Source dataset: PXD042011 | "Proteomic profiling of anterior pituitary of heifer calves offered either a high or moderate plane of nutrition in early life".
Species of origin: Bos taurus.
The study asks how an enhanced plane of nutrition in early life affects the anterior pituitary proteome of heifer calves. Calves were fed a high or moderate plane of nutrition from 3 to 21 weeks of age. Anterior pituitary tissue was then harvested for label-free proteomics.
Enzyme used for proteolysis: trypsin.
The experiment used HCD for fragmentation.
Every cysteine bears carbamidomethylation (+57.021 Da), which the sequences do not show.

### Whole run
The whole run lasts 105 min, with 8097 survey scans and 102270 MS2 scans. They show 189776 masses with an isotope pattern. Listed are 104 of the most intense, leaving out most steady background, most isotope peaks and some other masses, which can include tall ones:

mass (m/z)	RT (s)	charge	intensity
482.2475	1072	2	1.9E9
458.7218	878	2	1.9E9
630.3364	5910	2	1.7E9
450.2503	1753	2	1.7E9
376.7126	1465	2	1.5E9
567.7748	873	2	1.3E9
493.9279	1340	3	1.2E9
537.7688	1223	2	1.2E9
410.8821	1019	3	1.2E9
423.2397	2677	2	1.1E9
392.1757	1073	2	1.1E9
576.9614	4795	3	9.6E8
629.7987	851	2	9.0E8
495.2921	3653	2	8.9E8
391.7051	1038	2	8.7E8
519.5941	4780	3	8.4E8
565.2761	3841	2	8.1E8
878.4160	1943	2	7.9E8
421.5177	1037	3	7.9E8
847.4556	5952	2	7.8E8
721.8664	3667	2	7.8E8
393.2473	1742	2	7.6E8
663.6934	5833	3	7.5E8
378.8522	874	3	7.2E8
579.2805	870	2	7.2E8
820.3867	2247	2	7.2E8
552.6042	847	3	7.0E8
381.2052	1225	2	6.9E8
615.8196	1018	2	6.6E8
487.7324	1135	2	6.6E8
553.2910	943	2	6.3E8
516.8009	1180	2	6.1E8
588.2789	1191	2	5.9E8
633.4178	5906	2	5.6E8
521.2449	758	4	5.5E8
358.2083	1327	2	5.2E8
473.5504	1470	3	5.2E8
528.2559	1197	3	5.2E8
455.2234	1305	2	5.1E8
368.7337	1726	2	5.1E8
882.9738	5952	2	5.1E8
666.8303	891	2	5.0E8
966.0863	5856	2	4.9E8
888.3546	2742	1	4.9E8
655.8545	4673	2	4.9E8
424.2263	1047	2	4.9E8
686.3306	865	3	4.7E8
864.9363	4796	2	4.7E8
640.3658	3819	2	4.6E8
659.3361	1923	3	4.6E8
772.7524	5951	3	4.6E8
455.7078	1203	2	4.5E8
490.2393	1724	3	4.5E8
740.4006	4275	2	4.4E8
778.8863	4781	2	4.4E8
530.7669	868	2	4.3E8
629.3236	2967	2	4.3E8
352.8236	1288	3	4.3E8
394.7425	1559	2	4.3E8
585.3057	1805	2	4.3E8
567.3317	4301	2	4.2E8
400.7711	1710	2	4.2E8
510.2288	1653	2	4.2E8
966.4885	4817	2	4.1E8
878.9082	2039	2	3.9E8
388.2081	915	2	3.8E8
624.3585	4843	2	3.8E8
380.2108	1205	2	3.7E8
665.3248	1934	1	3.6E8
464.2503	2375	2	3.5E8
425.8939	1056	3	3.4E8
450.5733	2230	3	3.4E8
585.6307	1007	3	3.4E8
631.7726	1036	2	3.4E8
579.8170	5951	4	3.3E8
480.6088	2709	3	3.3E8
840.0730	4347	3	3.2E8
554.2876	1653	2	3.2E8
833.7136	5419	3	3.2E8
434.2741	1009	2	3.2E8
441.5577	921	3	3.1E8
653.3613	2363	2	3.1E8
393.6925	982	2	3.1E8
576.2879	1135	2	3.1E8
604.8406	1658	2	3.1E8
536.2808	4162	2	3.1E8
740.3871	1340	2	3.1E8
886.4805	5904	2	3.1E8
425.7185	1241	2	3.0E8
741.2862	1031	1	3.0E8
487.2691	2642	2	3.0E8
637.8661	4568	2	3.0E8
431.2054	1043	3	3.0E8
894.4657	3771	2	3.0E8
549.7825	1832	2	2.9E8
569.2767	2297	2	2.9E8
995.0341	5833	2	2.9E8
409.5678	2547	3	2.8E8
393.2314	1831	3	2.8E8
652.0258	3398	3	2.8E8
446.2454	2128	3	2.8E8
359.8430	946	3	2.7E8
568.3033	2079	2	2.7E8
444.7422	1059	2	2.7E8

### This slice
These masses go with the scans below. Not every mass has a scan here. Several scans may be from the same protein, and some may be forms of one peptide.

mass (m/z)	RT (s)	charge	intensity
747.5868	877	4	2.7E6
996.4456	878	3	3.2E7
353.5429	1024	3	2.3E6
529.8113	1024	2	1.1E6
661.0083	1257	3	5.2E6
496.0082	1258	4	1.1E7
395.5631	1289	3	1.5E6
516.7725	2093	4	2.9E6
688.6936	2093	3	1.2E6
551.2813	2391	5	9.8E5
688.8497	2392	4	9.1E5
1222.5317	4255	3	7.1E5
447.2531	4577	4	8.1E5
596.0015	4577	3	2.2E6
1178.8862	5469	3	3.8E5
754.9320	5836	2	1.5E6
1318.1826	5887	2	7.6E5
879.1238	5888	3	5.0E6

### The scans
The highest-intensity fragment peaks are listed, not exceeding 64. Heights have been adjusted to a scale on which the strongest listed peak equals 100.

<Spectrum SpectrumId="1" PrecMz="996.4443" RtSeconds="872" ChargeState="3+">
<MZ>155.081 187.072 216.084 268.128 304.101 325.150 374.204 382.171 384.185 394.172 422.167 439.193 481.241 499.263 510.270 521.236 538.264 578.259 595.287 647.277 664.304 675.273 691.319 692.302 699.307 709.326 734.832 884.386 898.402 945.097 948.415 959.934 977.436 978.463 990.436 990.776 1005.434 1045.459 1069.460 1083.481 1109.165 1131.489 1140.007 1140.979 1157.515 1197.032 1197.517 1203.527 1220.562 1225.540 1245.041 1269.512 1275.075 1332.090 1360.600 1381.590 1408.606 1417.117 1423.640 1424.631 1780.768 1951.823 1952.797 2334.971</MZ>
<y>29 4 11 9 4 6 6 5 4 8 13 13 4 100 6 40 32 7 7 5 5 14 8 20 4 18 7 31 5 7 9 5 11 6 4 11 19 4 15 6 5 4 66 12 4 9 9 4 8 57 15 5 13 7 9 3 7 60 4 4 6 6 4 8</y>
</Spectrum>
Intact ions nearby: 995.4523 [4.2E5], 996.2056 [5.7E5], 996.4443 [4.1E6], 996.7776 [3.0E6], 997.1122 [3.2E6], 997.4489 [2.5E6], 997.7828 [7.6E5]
Fragment ions: 499.26 [y5] | 898.40 [y9] | 1069.46 [y11 +GN] | 699.31 [y14++ +GRD] | 734.83 [y15++ +A] | 884.39 [y18++ +P(ox)GE] | 948.42 [y20++ +GA] | 1005.43 [y21++ +N] | 1083.48 [y23++ +GV] | 1140.01 [y24++ +P(ox)] | 1197.03 [y25++ +N] | 1225.54 [y26++ +G] | 1275.08 [y27++ +V] | 1332.09 [y28++ +N] | 1360.60 [y29++ +G] | 1417.12 [y30++ +P(ox)] | 977.44 [y31+++ +P] | 155.08 [b2 +GP] | 268.13 [b3 +P(ox)] | 325.15 [b4 +G] | 439.19 [b5 +N] | 538.26 [b6 +V] | 595.29 [b7 +G] | 709.33 [b8 +N] | 978.46 [b11 +P(ox)GV] | 1220.56 [b14 +NGA] | 959.93 [b21++] | 1045.46 [b23++ +GN] | 1245.04 [b27++] | 1131.49 [y24-NH3++] | 1408.61 [y30-NH3++] | 422.17 [b5-NH3] | 521.24 [b6-NH3] | 578.26 [b7-NH3] | 691.32 [b8-H2O] | 692.30 [b8-NH3] | 1203.53 [b14-NH3] | 510.27 [a6] | 990.44 [precursor-H2O+++] | 990.78 [precursor-NH3+++] | 187.07 [int(GE)] | 382.17 [int(PP(ox)GN)] | 384.19 [int(P(ox)GNV)] | 481.24 [int(PP(ox)GNV)]
Potential peptides:
#1 GPP(ox)GNVGNP(ox)GVNGAP(ox)GEAGRDGNP(ox)GNDGPP(ox)GR | 70%

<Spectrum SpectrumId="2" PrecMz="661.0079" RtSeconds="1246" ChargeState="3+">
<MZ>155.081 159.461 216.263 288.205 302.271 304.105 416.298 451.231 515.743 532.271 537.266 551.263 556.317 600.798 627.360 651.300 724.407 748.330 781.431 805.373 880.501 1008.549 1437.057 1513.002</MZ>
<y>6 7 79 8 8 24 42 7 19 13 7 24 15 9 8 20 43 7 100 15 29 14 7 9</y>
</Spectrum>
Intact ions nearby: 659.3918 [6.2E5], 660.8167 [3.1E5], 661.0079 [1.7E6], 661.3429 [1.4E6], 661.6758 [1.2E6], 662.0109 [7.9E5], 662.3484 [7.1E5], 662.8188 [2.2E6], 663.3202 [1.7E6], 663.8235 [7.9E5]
Fragment ions: 556.32 [y6] | 627.36 [y7 +A] | 724.41 [y8 +P] | 781.43 [y9 +G] | 880.50 [y10 +V] | 1008.55 [y12 +GA] | 651.30 [b6] | 805.37 [b8 +PG] | 515.74 [b11++ +PAG] | 551.26 [b12++ +A] | 600.80 [b13++ +V] | 155.08 [int(PG)] | 451.23 [int(PGPAGA)]
Potential peptides:
#1 HGNRGEPGPAGAVGPAGAVGPR | 90%

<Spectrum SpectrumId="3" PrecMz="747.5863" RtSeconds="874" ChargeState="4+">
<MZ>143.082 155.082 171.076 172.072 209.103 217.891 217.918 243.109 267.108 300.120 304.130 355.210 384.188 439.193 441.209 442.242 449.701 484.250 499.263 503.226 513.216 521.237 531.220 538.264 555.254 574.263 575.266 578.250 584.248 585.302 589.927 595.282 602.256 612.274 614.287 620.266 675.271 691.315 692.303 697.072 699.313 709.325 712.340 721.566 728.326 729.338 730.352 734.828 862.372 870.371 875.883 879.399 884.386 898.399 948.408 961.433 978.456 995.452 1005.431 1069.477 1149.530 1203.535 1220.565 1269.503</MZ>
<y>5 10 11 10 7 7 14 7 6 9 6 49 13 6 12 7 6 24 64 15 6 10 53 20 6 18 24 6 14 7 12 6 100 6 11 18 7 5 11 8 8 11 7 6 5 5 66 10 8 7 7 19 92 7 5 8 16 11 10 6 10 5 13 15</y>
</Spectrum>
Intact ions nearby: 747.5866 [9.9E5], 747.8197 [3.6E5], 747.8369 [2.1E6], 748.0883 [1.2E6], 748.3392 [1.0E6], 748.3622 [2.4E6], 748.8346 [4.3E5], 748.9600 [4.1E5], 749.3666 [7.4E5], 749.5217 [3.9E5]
Fragment ions: 442.24 [y4] | 499.26 [y5 +G] | 614.29 [y6 +D] | 728.33 [y7 +N] | 898.40 [y9 +P(ox)G] | 449.70 [y9++] | 1069.48 [y11 +GN] | 699.31 [y14++ +GRD] | 734.83 [y15++ +A] | 884.39 [y18++ +P(ox)GE] | 589.93 [y18+++] | 948.41 [y20++ +GA] | 1005.43 [y21++ +N] | 155.08 [b2 +GP] | 439.19 [b5 +P(ox)GN] | 538.26 [b6 +V] | 595.28 [b7 +G] | 709.33 [b8 +N] | 879.40 [b10 +P(ox)G] | 978.46 [b11 +V] | 1149.53 [b13 +NG] | 1220.57 [b14 +A] | 875.88 [y18-NH3++] | 521.24 [b6-NH3] | 578.25 [b7-NH3] | 691.32 [b8-H2O] | 692.30 [b8-NH3] | 862.37 [b10-NH3] | 961.43 [b11-NH3] | 1203.54 [b14-NH3] | 143.08 [int(P(ox)G-CO)] | 171.08 [int(P(ox)G)] | 172.07 [int(GN)] | 243.11 [int(NGA)] | 300.12 [int(P(ox)GE)] | 384.19 [int(P(ox)GNV)] | 441.21 [int(P(ox)GNVG)] | 555.25 [int(P(ox)GNVGN)]
Potential peptides:
#1 GPP(ox)GNVGNP(ox)GVNGAP(ox)GEAGRDGNP(ox)GNDGPP(ox)GR | 65%
#2 GP(ox)PGNVGNP(ox)GVNGAP(ox)GEAGRDGNP(ox)GNDGPP(ox)GR | 5%

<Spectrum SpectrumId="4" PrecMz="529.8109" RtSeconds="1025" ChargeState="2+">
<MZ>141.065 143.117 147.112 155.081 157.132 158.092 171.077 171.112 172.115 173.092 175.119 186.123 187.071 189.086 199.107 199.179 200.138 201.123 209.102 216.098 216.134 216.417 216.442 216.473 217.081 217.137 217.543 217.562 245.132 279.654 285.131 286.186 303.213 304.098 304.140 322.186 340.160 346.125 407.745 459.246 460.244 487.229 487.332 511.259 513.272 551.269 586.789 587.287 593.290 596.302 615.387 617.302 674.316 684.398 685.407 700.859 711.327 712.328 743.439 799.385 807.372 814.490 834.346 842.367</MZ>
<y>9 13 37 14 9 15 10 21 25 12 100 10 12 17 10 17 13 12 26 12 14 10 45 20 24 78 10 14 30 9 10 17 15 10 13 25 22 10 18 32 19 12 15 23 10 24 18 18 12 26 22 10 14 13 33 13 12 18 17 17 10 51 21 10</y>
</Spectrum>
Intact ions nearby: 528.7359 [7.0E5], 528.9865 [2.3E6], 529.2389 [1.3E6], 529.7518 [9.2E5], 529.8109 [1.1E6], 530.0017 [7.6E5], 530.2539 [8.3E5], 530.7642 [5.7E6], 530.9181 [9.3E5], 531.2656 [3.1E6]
Fragment ions: 175.12 [y1 +R] | 303.21 [y2 +K] | 487.33 [y4 +AI] | 615.39 [y5 +Q] | 743.44 [y6 +Q] | 814.49 [y7 +A] | 407.75 [y7++] | 245.13 [b2 +ML] | 158.09 [y1-NH3] | 286.19 [y2-NH3] | 217.14 [a2]
Potential peptides:
#1 MLAQQAIKR | 99%

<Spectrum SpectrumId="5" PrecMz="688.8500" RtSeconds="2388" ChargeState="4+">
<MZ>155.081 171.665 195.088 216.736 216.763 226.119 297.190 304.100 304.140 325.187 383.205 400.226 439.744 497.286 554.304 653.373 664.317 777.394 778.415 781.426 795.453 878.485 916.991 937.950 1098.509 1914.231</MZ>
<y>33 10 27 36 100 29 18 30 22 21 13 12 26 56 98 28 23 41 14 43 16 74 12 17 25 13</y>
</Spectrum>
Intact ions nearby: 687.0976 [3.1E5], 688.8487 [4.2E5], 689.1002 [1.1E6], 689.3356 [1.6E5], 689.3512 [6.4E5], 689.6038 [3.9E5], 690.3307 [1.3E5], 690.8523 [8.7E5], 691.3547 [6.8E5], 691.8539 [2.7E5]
Fragment ions: 400.23 [y4] | 497.29 [y5 +P] | 554.30 [y6 +G] | 653.37 [y7 +V] | 781.43 [y9 +GA] | 878.49 [y10 +P] | 439.74 [y10++] | 195.09 [b2 +GH] | 664.32 [b7] | 777.39 [b8 +L] | 937.95 [b20++] | 383.21 [y4-NH3] | 155.08 [int(PG)] | 226.12 [int(GAP)] | 325.19 [int(GLPG)]
Potential peptides:
#1 GHNGLQGLPGLAGHHGDQGAPGAVGPAGPR | 90%

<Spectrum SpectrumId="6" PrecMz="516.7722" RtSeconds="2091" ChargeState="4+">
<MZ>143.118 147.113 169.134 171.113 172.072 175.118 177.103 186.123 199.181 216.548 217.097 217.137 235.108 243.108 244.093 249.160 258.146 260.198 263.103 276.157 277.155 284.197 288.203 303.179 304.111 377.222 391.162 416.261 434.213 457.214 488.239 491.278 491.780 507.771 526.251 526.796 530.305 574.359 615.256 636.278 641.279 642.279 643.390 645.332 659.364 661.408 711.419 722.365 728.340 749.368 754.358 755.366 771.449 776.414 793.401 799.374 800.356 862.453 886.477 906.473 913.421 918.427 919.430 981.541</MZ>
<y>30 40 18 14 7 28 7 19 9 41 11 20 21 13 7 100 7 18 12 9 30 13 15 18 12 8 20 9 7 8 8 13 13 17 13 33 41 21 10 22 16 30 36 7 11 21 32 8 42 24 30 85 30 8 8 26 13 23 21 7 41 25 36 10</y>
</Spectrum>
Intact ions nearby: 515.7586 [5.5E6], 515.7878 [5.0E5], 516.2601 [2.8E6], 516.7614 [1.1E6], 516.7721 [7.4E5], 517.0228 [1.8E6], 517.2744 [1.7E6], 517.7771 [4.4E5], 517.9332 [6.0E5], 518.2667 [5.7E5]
Fragment ions: 147.11 [y1 +K] | 260.20 [y2 +L] | 574.36 [y6] | 711.42 [y7 +H] | 981.54 [y10 +GNV] | 491.28 [y10++] | 526.80 [y11++ +A] | 728.34 [b6] | 799.37 [b7 +A] | 913.42 [b8 +N] | 457.21 [b8++] | 217.14 [a2] | 243.11 [int(AGN)] | 258.15 [int(GTV)] | 491.78 [y10++ M+1]
Potential peptides:
#1 IMRPDDANVAGNVHGGTVLK | 90%

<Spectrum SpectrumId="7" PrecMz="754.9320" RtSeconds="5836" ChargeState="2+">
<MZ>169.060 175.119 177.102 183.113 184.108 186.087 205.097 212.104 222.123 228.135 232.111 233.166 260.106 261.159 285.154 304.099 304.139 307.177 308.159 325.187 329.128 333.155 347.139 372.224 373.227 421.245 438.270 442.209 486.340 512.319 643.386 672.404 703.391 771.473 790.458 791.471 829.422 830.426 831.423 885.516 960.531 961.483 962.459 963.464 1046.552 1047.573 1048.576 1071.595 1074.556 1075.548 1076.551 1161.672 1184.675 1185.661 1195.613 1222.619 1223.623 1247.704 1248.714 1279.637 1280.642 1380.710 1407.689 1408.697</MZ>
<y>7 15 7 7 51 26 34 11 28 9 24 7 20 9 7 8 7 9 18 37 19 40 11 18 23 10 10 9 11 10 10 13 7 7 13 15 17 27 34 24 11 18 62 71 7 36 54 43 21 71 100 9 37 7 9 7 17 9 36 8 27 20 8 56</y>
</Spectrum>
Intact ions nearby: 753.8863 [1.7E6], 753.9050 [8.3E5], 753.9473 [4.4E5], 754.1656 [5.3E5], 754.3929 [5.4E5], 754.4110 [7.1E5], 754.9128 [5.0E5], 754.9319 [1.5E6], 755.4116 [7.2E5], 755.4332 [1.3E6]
Fragment ions: 175.12 [y1 +R] | 486.34 [y4 +VVI] | 672.40 [y6 +AD] | 771.47 [y7 +V] | 885.52 [y8 +N] | 1071.60 [y9 +W] | 1184.68 [y10 +L] | 212.10 [b2 +NP] | 325.19 [b3 +I] | 438.27 [b4 +L] | 307.18 [b3-H2O] | 308.16 [b3-NH3] | 421.25 [b4-NH3] | 184.11 [a2] | 285.15 [int(NVA)]
Potential peptides:
#1 NPILWNVADVVIR | 99%

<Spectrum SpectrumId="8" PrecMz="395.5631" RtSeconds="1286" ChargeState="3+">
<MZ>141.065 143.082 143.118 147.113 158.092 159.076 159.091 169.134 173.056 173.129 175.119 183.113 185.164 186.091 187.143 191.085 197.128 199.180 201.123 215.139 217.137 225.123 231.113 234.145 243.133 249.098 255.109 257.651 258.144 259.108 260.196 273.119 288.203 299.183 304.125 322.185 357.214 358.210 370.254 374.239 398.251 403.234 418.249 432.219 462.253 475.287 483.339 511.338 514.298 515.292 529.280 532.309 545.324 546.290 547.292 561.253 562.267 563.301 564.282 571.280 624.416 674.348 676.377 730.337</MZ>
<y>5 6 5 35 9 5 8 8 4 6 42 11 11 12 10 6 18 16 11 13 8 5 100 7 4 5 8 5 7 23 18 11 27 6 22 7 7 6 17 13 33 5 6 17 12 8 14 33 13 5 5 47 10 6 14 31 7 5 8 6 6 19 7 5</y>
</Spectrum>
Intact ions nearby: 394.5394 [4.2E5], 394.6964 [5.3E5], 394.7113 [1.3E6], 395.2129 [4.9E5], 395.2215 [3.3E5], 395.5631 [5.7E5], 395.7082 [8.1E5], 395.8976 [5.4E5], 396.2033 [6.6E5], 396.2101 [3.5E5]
Fragment ions: 175.12 [y1 +R] | 432.22 [y3 +QE] | 561.25 [y4 +E] | 674.35 [y5 +L] | 299.18 [b3 +RAA] | 398.25 [b4 +V] | 511.34 [b5 +L] | 624.42 [b6 +L] | 158.09 [y1-NH3] | 370.25 [a4] | 483.34 [a5]
Potential peptides:
#1 RAAVLLEQER | 99%

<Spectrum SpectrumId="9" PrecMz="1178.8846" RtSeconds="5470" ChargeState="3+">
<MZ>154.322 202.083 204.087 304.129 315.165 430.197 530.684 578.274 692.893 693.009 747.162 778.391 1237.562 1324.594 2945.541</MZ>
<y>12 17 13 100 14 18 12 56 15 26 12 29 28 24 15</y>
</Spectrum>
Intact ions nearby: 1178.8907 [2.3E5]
Fragment ions: 578.27 [y5] | 778.39 [y7 +SI] | 1237.56 [y11] | 1324.59 [y12 +S] | 202.08 [b2 +SN] | 315.17 [b3 +L] | 430.20 [b4 +D]
Potential peptides:
#1 SNLDPSNVDSLFYAAQSSQALSGCEISISNETK via the M+2 peak | 55%

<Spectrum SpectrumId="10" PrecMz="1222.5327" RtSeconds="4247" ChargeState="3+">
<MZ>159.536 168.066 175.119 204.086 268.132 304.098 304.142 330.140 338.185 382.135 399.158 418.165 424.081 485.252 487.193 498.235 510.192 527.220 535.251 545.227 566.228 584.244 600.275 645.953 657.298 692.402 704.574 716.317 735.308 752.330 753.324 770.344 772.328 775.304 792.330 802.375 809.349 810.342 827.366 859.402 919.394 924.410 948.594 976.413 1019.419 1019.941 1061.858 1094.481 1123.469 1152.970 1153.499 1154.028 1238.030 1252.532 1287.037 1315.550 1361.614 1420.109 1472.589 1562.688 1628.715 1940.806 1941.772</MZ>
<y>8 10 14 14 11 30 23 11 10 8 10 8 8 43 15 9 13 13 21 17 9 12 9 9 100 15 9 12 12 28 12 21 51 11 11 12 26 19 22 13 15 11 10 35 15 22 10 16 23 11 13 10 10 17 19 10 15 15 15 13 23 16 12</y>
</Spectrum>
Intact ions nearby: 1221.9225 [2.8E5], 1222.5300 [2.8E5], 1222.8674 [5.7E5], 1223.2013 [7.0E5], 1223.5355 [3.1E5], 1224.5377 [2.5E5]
Fragment ions: 175.12 [y1 +R] | 338.19 [y2 +Y] | 485.25 [y3 +F] | 600.28 [y4 +D] | 657.30 [y5 +G] | 772.33 [y6 +D] | 919.39 [y7 +F] | 976.41 [y8 +G] | 1123.47 [y9 +F] | 1252.53 [y10 +E] | 1472.59 [y12 +GY] | 1940.81 [y18] | 1019.42 [y19++ +P] | 1238.03 [y24++] | 1420.11 [y28++] | 330.14 [b4] | 545.23 [b6 +SQ] | 770.34 [b9 +GPA] | 827.37 [b10 +G] | 924.41 [b11 +P] | 1094.48 [b13 +P(ox)G] | 1361.61 [b16 +PP(ox)G] | 1628.72 [b19 +PP(ox)G] | 399.16 [b5-H2O] | 527.22 [b6-H2O] | 584.24 [b7-H2O] | 752.33 [b9-H2O] | 753.32 [b9-NH3] | 809.35 [b10-H2O] | 810.34 [b10-NH3] | 535.25 [int(PP(ox)GPP(ox)G)]
Potential peptides:
#1 GSQGSQGPAGPP(ox)GPP(ox)GPP(ox)GPP(ox)GPSGGGYEFGFDGDFYR | 65%

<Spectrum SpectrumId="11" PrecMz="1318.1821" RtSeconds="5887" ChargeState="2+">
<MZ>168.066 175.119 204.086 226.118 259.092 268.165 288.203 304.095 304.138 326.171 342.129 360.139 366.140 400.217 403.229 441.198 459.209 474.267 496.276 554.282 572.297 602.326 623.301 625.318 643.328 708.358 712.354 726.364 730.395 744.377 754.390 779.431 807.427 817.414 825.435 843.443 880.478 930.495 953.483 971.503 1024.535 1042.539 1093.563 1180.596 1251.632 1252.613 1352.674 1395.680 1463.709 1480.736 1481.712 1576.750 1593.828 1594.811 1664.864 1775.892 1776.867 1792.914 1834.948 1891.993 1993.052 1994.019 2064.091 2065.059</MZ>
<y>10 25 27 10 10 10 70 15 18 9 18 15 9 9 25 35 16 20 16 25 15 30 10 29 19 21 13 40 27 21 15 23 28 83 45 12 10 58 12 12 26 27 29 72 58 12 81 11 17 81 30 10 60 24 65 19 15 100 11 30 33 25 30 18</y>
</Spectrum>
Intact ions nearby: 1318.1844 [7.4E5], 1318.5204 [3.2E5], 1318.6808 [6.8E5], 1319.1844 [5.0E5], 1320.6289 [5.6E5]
Fragment ions: 175.12 [y1 +R] | 288.20 [y2 +L] | 403.23 [y3 +D] | 474.27 [y4 +A] | 602.33 [y5 +Q] | 817.41 [y7 +SQ] | 930.50 [y8 +L] | 1093.56 [y9 +Y] | 1180.60 [y10 +S] | 1251.63 [y11 +A] | 1352.67 [y12 +T] | 1480.74 [y13 +Q] | 1593.83 [y14 +L] | 1664.86 [y15 +A] | 1792.91 [y16 +Q] | 1891.99 [y17 +V] | 1993.05 [y18 +T] | 2064.09 [y19 +A] | 259.09 [b2 +EE] | 360.14 [b3 +T] | 459.21 [b4 +V] | 572.30 [b5 +L] | 643.33 [b6 +A] | 744.38 [b7 +T] | 843.44 [b8 +V] | 971.50 [b9 +Q] | 1042.54 [b10 +A] | 1463.71 [y13-NH3] | 1775.89 [y16-NH3] | 342.13 [b3-H2O] | 441.20 [b4-H2O] | 554.28 [b5-H2O] | 625.32 [b6-H2O] | 726.36 [b7-H2O] | 825.44 [b8-H2O] | 953.48 [b9-H2O] | 1024.54 [b10-H2O] | 400.22 [int(ATVQ)]
Potential peptides:
#1 EETVLATVQALQTASYLSQQADLR | 99%

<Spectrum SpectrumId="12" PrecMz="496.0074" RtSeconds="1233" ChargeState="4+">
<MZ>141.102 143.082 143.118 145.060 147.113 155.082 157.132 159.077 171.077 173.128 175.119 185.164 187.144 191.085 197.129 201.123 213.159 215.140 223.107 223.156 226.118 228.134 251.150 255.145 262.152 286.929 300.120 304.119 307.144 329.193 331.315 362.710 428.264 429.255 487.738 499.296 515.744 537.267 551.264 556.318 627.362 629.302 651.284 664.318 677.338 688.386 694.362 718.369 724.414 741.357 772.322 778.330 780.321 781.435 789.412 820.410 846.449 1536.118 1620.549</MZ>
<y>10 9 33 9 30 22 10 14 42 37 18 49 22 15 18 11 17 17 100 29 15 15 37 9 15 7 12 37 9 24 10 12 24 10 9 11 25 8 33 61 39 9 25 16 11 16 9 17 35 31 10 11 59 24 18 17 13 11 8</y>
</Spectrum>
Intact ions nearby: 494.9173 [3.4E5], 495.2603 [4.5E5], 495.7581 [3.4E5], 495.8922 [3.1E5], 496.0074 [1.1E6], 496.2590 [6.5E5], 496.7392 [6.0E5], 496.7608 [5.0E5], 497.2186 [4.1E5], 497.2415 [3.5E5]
The same neutral mass as scan 2, at another charge and at about the same time. Shared peaks include that scan's b11++, b12++, y6, y7, y8 and y9.
Fragment ions: 175.12 [y1 +R] | 329.19 [y3 +GP] | 428.26 [y4 +V] | 499.30 [y5 +A] | 556.32 [y6 +G] | 627.36 [y7 +A] | 724.41 [y8 +P] | 362.71 [y8++] | 781.44 [y9 +G] | 651.28 [b6] | 515.74 [b11++] | 551.26 [b12++ +A] | 629.30 [b14++ +VG] | 255.15 [y2-NH3] | 226.12 [int(GPA)] | 228.13 [int(GAV)]
Potential peptides:
#1 HGNRGEPGPAGAVGPAGAVGPR | 99%

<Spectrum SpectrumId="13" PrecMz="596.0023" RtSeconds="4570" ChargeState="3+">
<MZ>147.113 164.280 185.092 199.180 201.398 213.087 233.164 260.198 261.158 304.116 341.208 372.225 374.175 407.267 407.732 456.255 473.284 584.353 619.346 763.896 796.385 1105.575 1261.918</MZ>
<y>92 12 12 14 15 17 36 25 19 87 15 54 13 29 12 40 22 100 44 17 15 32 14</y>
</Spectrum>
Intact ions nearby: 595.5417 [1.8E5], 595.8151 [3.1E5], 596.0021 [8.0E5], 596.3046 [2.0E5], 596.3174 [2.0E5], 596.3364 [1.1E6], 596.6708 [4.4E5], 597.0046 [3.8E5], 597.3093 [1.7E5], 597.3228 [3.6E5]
Fragment ions: 147.11 [y1 +K] | 260.20 [y2 +I] | 407.27 [y3 +F] | 619.35 [y5 +PD] | 456.26 [b4] | 584.35 [b5 +K] | 341.21 [b6++ +P] | 763.90 [b13++] | 185.09 [int(PD-CO)] | 213.09 [int(PD)] | 233.16 [int(FI-CO)] | 261.16 [int(FI)] | 374.18 [int(PFE)]
Potential peptides:
#1 RGIEKPPFELPDFIK | 99%

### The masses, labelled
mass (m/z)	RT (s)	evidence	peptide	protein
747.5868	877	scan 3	GPP(ox)GNVGNP(ox)GVNGAP(ox)GEAGRDGNP(ox)GNDGPP(ox)GR (uncertain)	COL1A2, if the peptide is right
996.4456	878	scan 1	GPP(ox)GNVGNP(ox)GVNGAP(ox)GEAGRDGNP(ox)GNDGPP(ox)GR (uncertain)	COL1A2, if the peptide is right
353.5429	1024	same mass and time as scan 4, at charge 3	MLAQQAIKR	RPN2
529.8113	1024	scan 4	MLAQQAIKR	RPN2
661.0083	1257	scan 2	HGNRGEPGPAGAVGPAGAVGPR	COL1A2
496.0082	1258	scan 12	HGNRGEPGPAGAVGPAGAVGPR	COL1A2
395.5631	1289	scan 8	RAAVLLEQER	SF3B2
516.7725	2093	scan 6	IMRPDDANVAGNVHGGTVLK	ACOT7
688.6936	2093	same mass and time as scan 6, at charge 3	IMRPDDANVAGNVHGGTVLK	ACOT7
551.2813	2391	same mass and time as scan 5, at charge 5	GHNGLQGLPGLAGHHGDQGAPGAVGPAGPR	COL1A2
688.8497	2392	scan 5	GHNGLQGLPGLAGHHGDQGAPGAVGPAGPR	COL1A2
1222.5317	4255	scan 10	GSQGSQGPAGPP(ox)GPP(ox)GPP(ox)GPP(ox)GPSGGGYEFGFDGDFYR (uncertain)	COL1A2, if the peptide is right
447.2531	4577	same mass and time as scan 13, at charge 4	RGIEKPPFELPDFIK	SF3B2
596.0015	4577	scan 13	RGIEKPPFELPDFIK	SF3B2
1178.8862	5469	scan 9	SNLDPSNVDSLFYAAQSSQALSGCEISISNETK via the M+2 peak (uncertain)	RPN2, if the peptide is right
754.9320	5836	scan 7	NPILWNVADVVIR	RPN2
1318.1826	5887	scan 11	EETVLATVQALQTASYLSQQADLR	RPN2
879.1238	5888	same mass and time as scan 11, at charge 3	EETVLATVQALQTASYLSQQADLR	RPN2

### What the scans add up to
- Scans 2, 5 and 12: 2 peptides of Collagen alpha-2(I) chain (COL1A2, P02465). These scans cover residues 973-994 and 1022-1051 of its 1364 residues. Scans 1, 3 and 10 may belong here too.
- Scans 4, 7 and 11: 3 peptides of Dolichyl-diphosphooligosaccharide--protein glycosyltransferase subunit 2 (RPN2, Q3SZI6). These scans cover residues 155-178, 492-504 and 620-628 of its 631 residues. Scan 9 may belong here too.
- Scans 8 and 13: 2 peptides of Splicing factor 3b subunit 2 (SF3B2, F1MC31). These scans cover residues 186-195 and 515-529 of its 895 residues.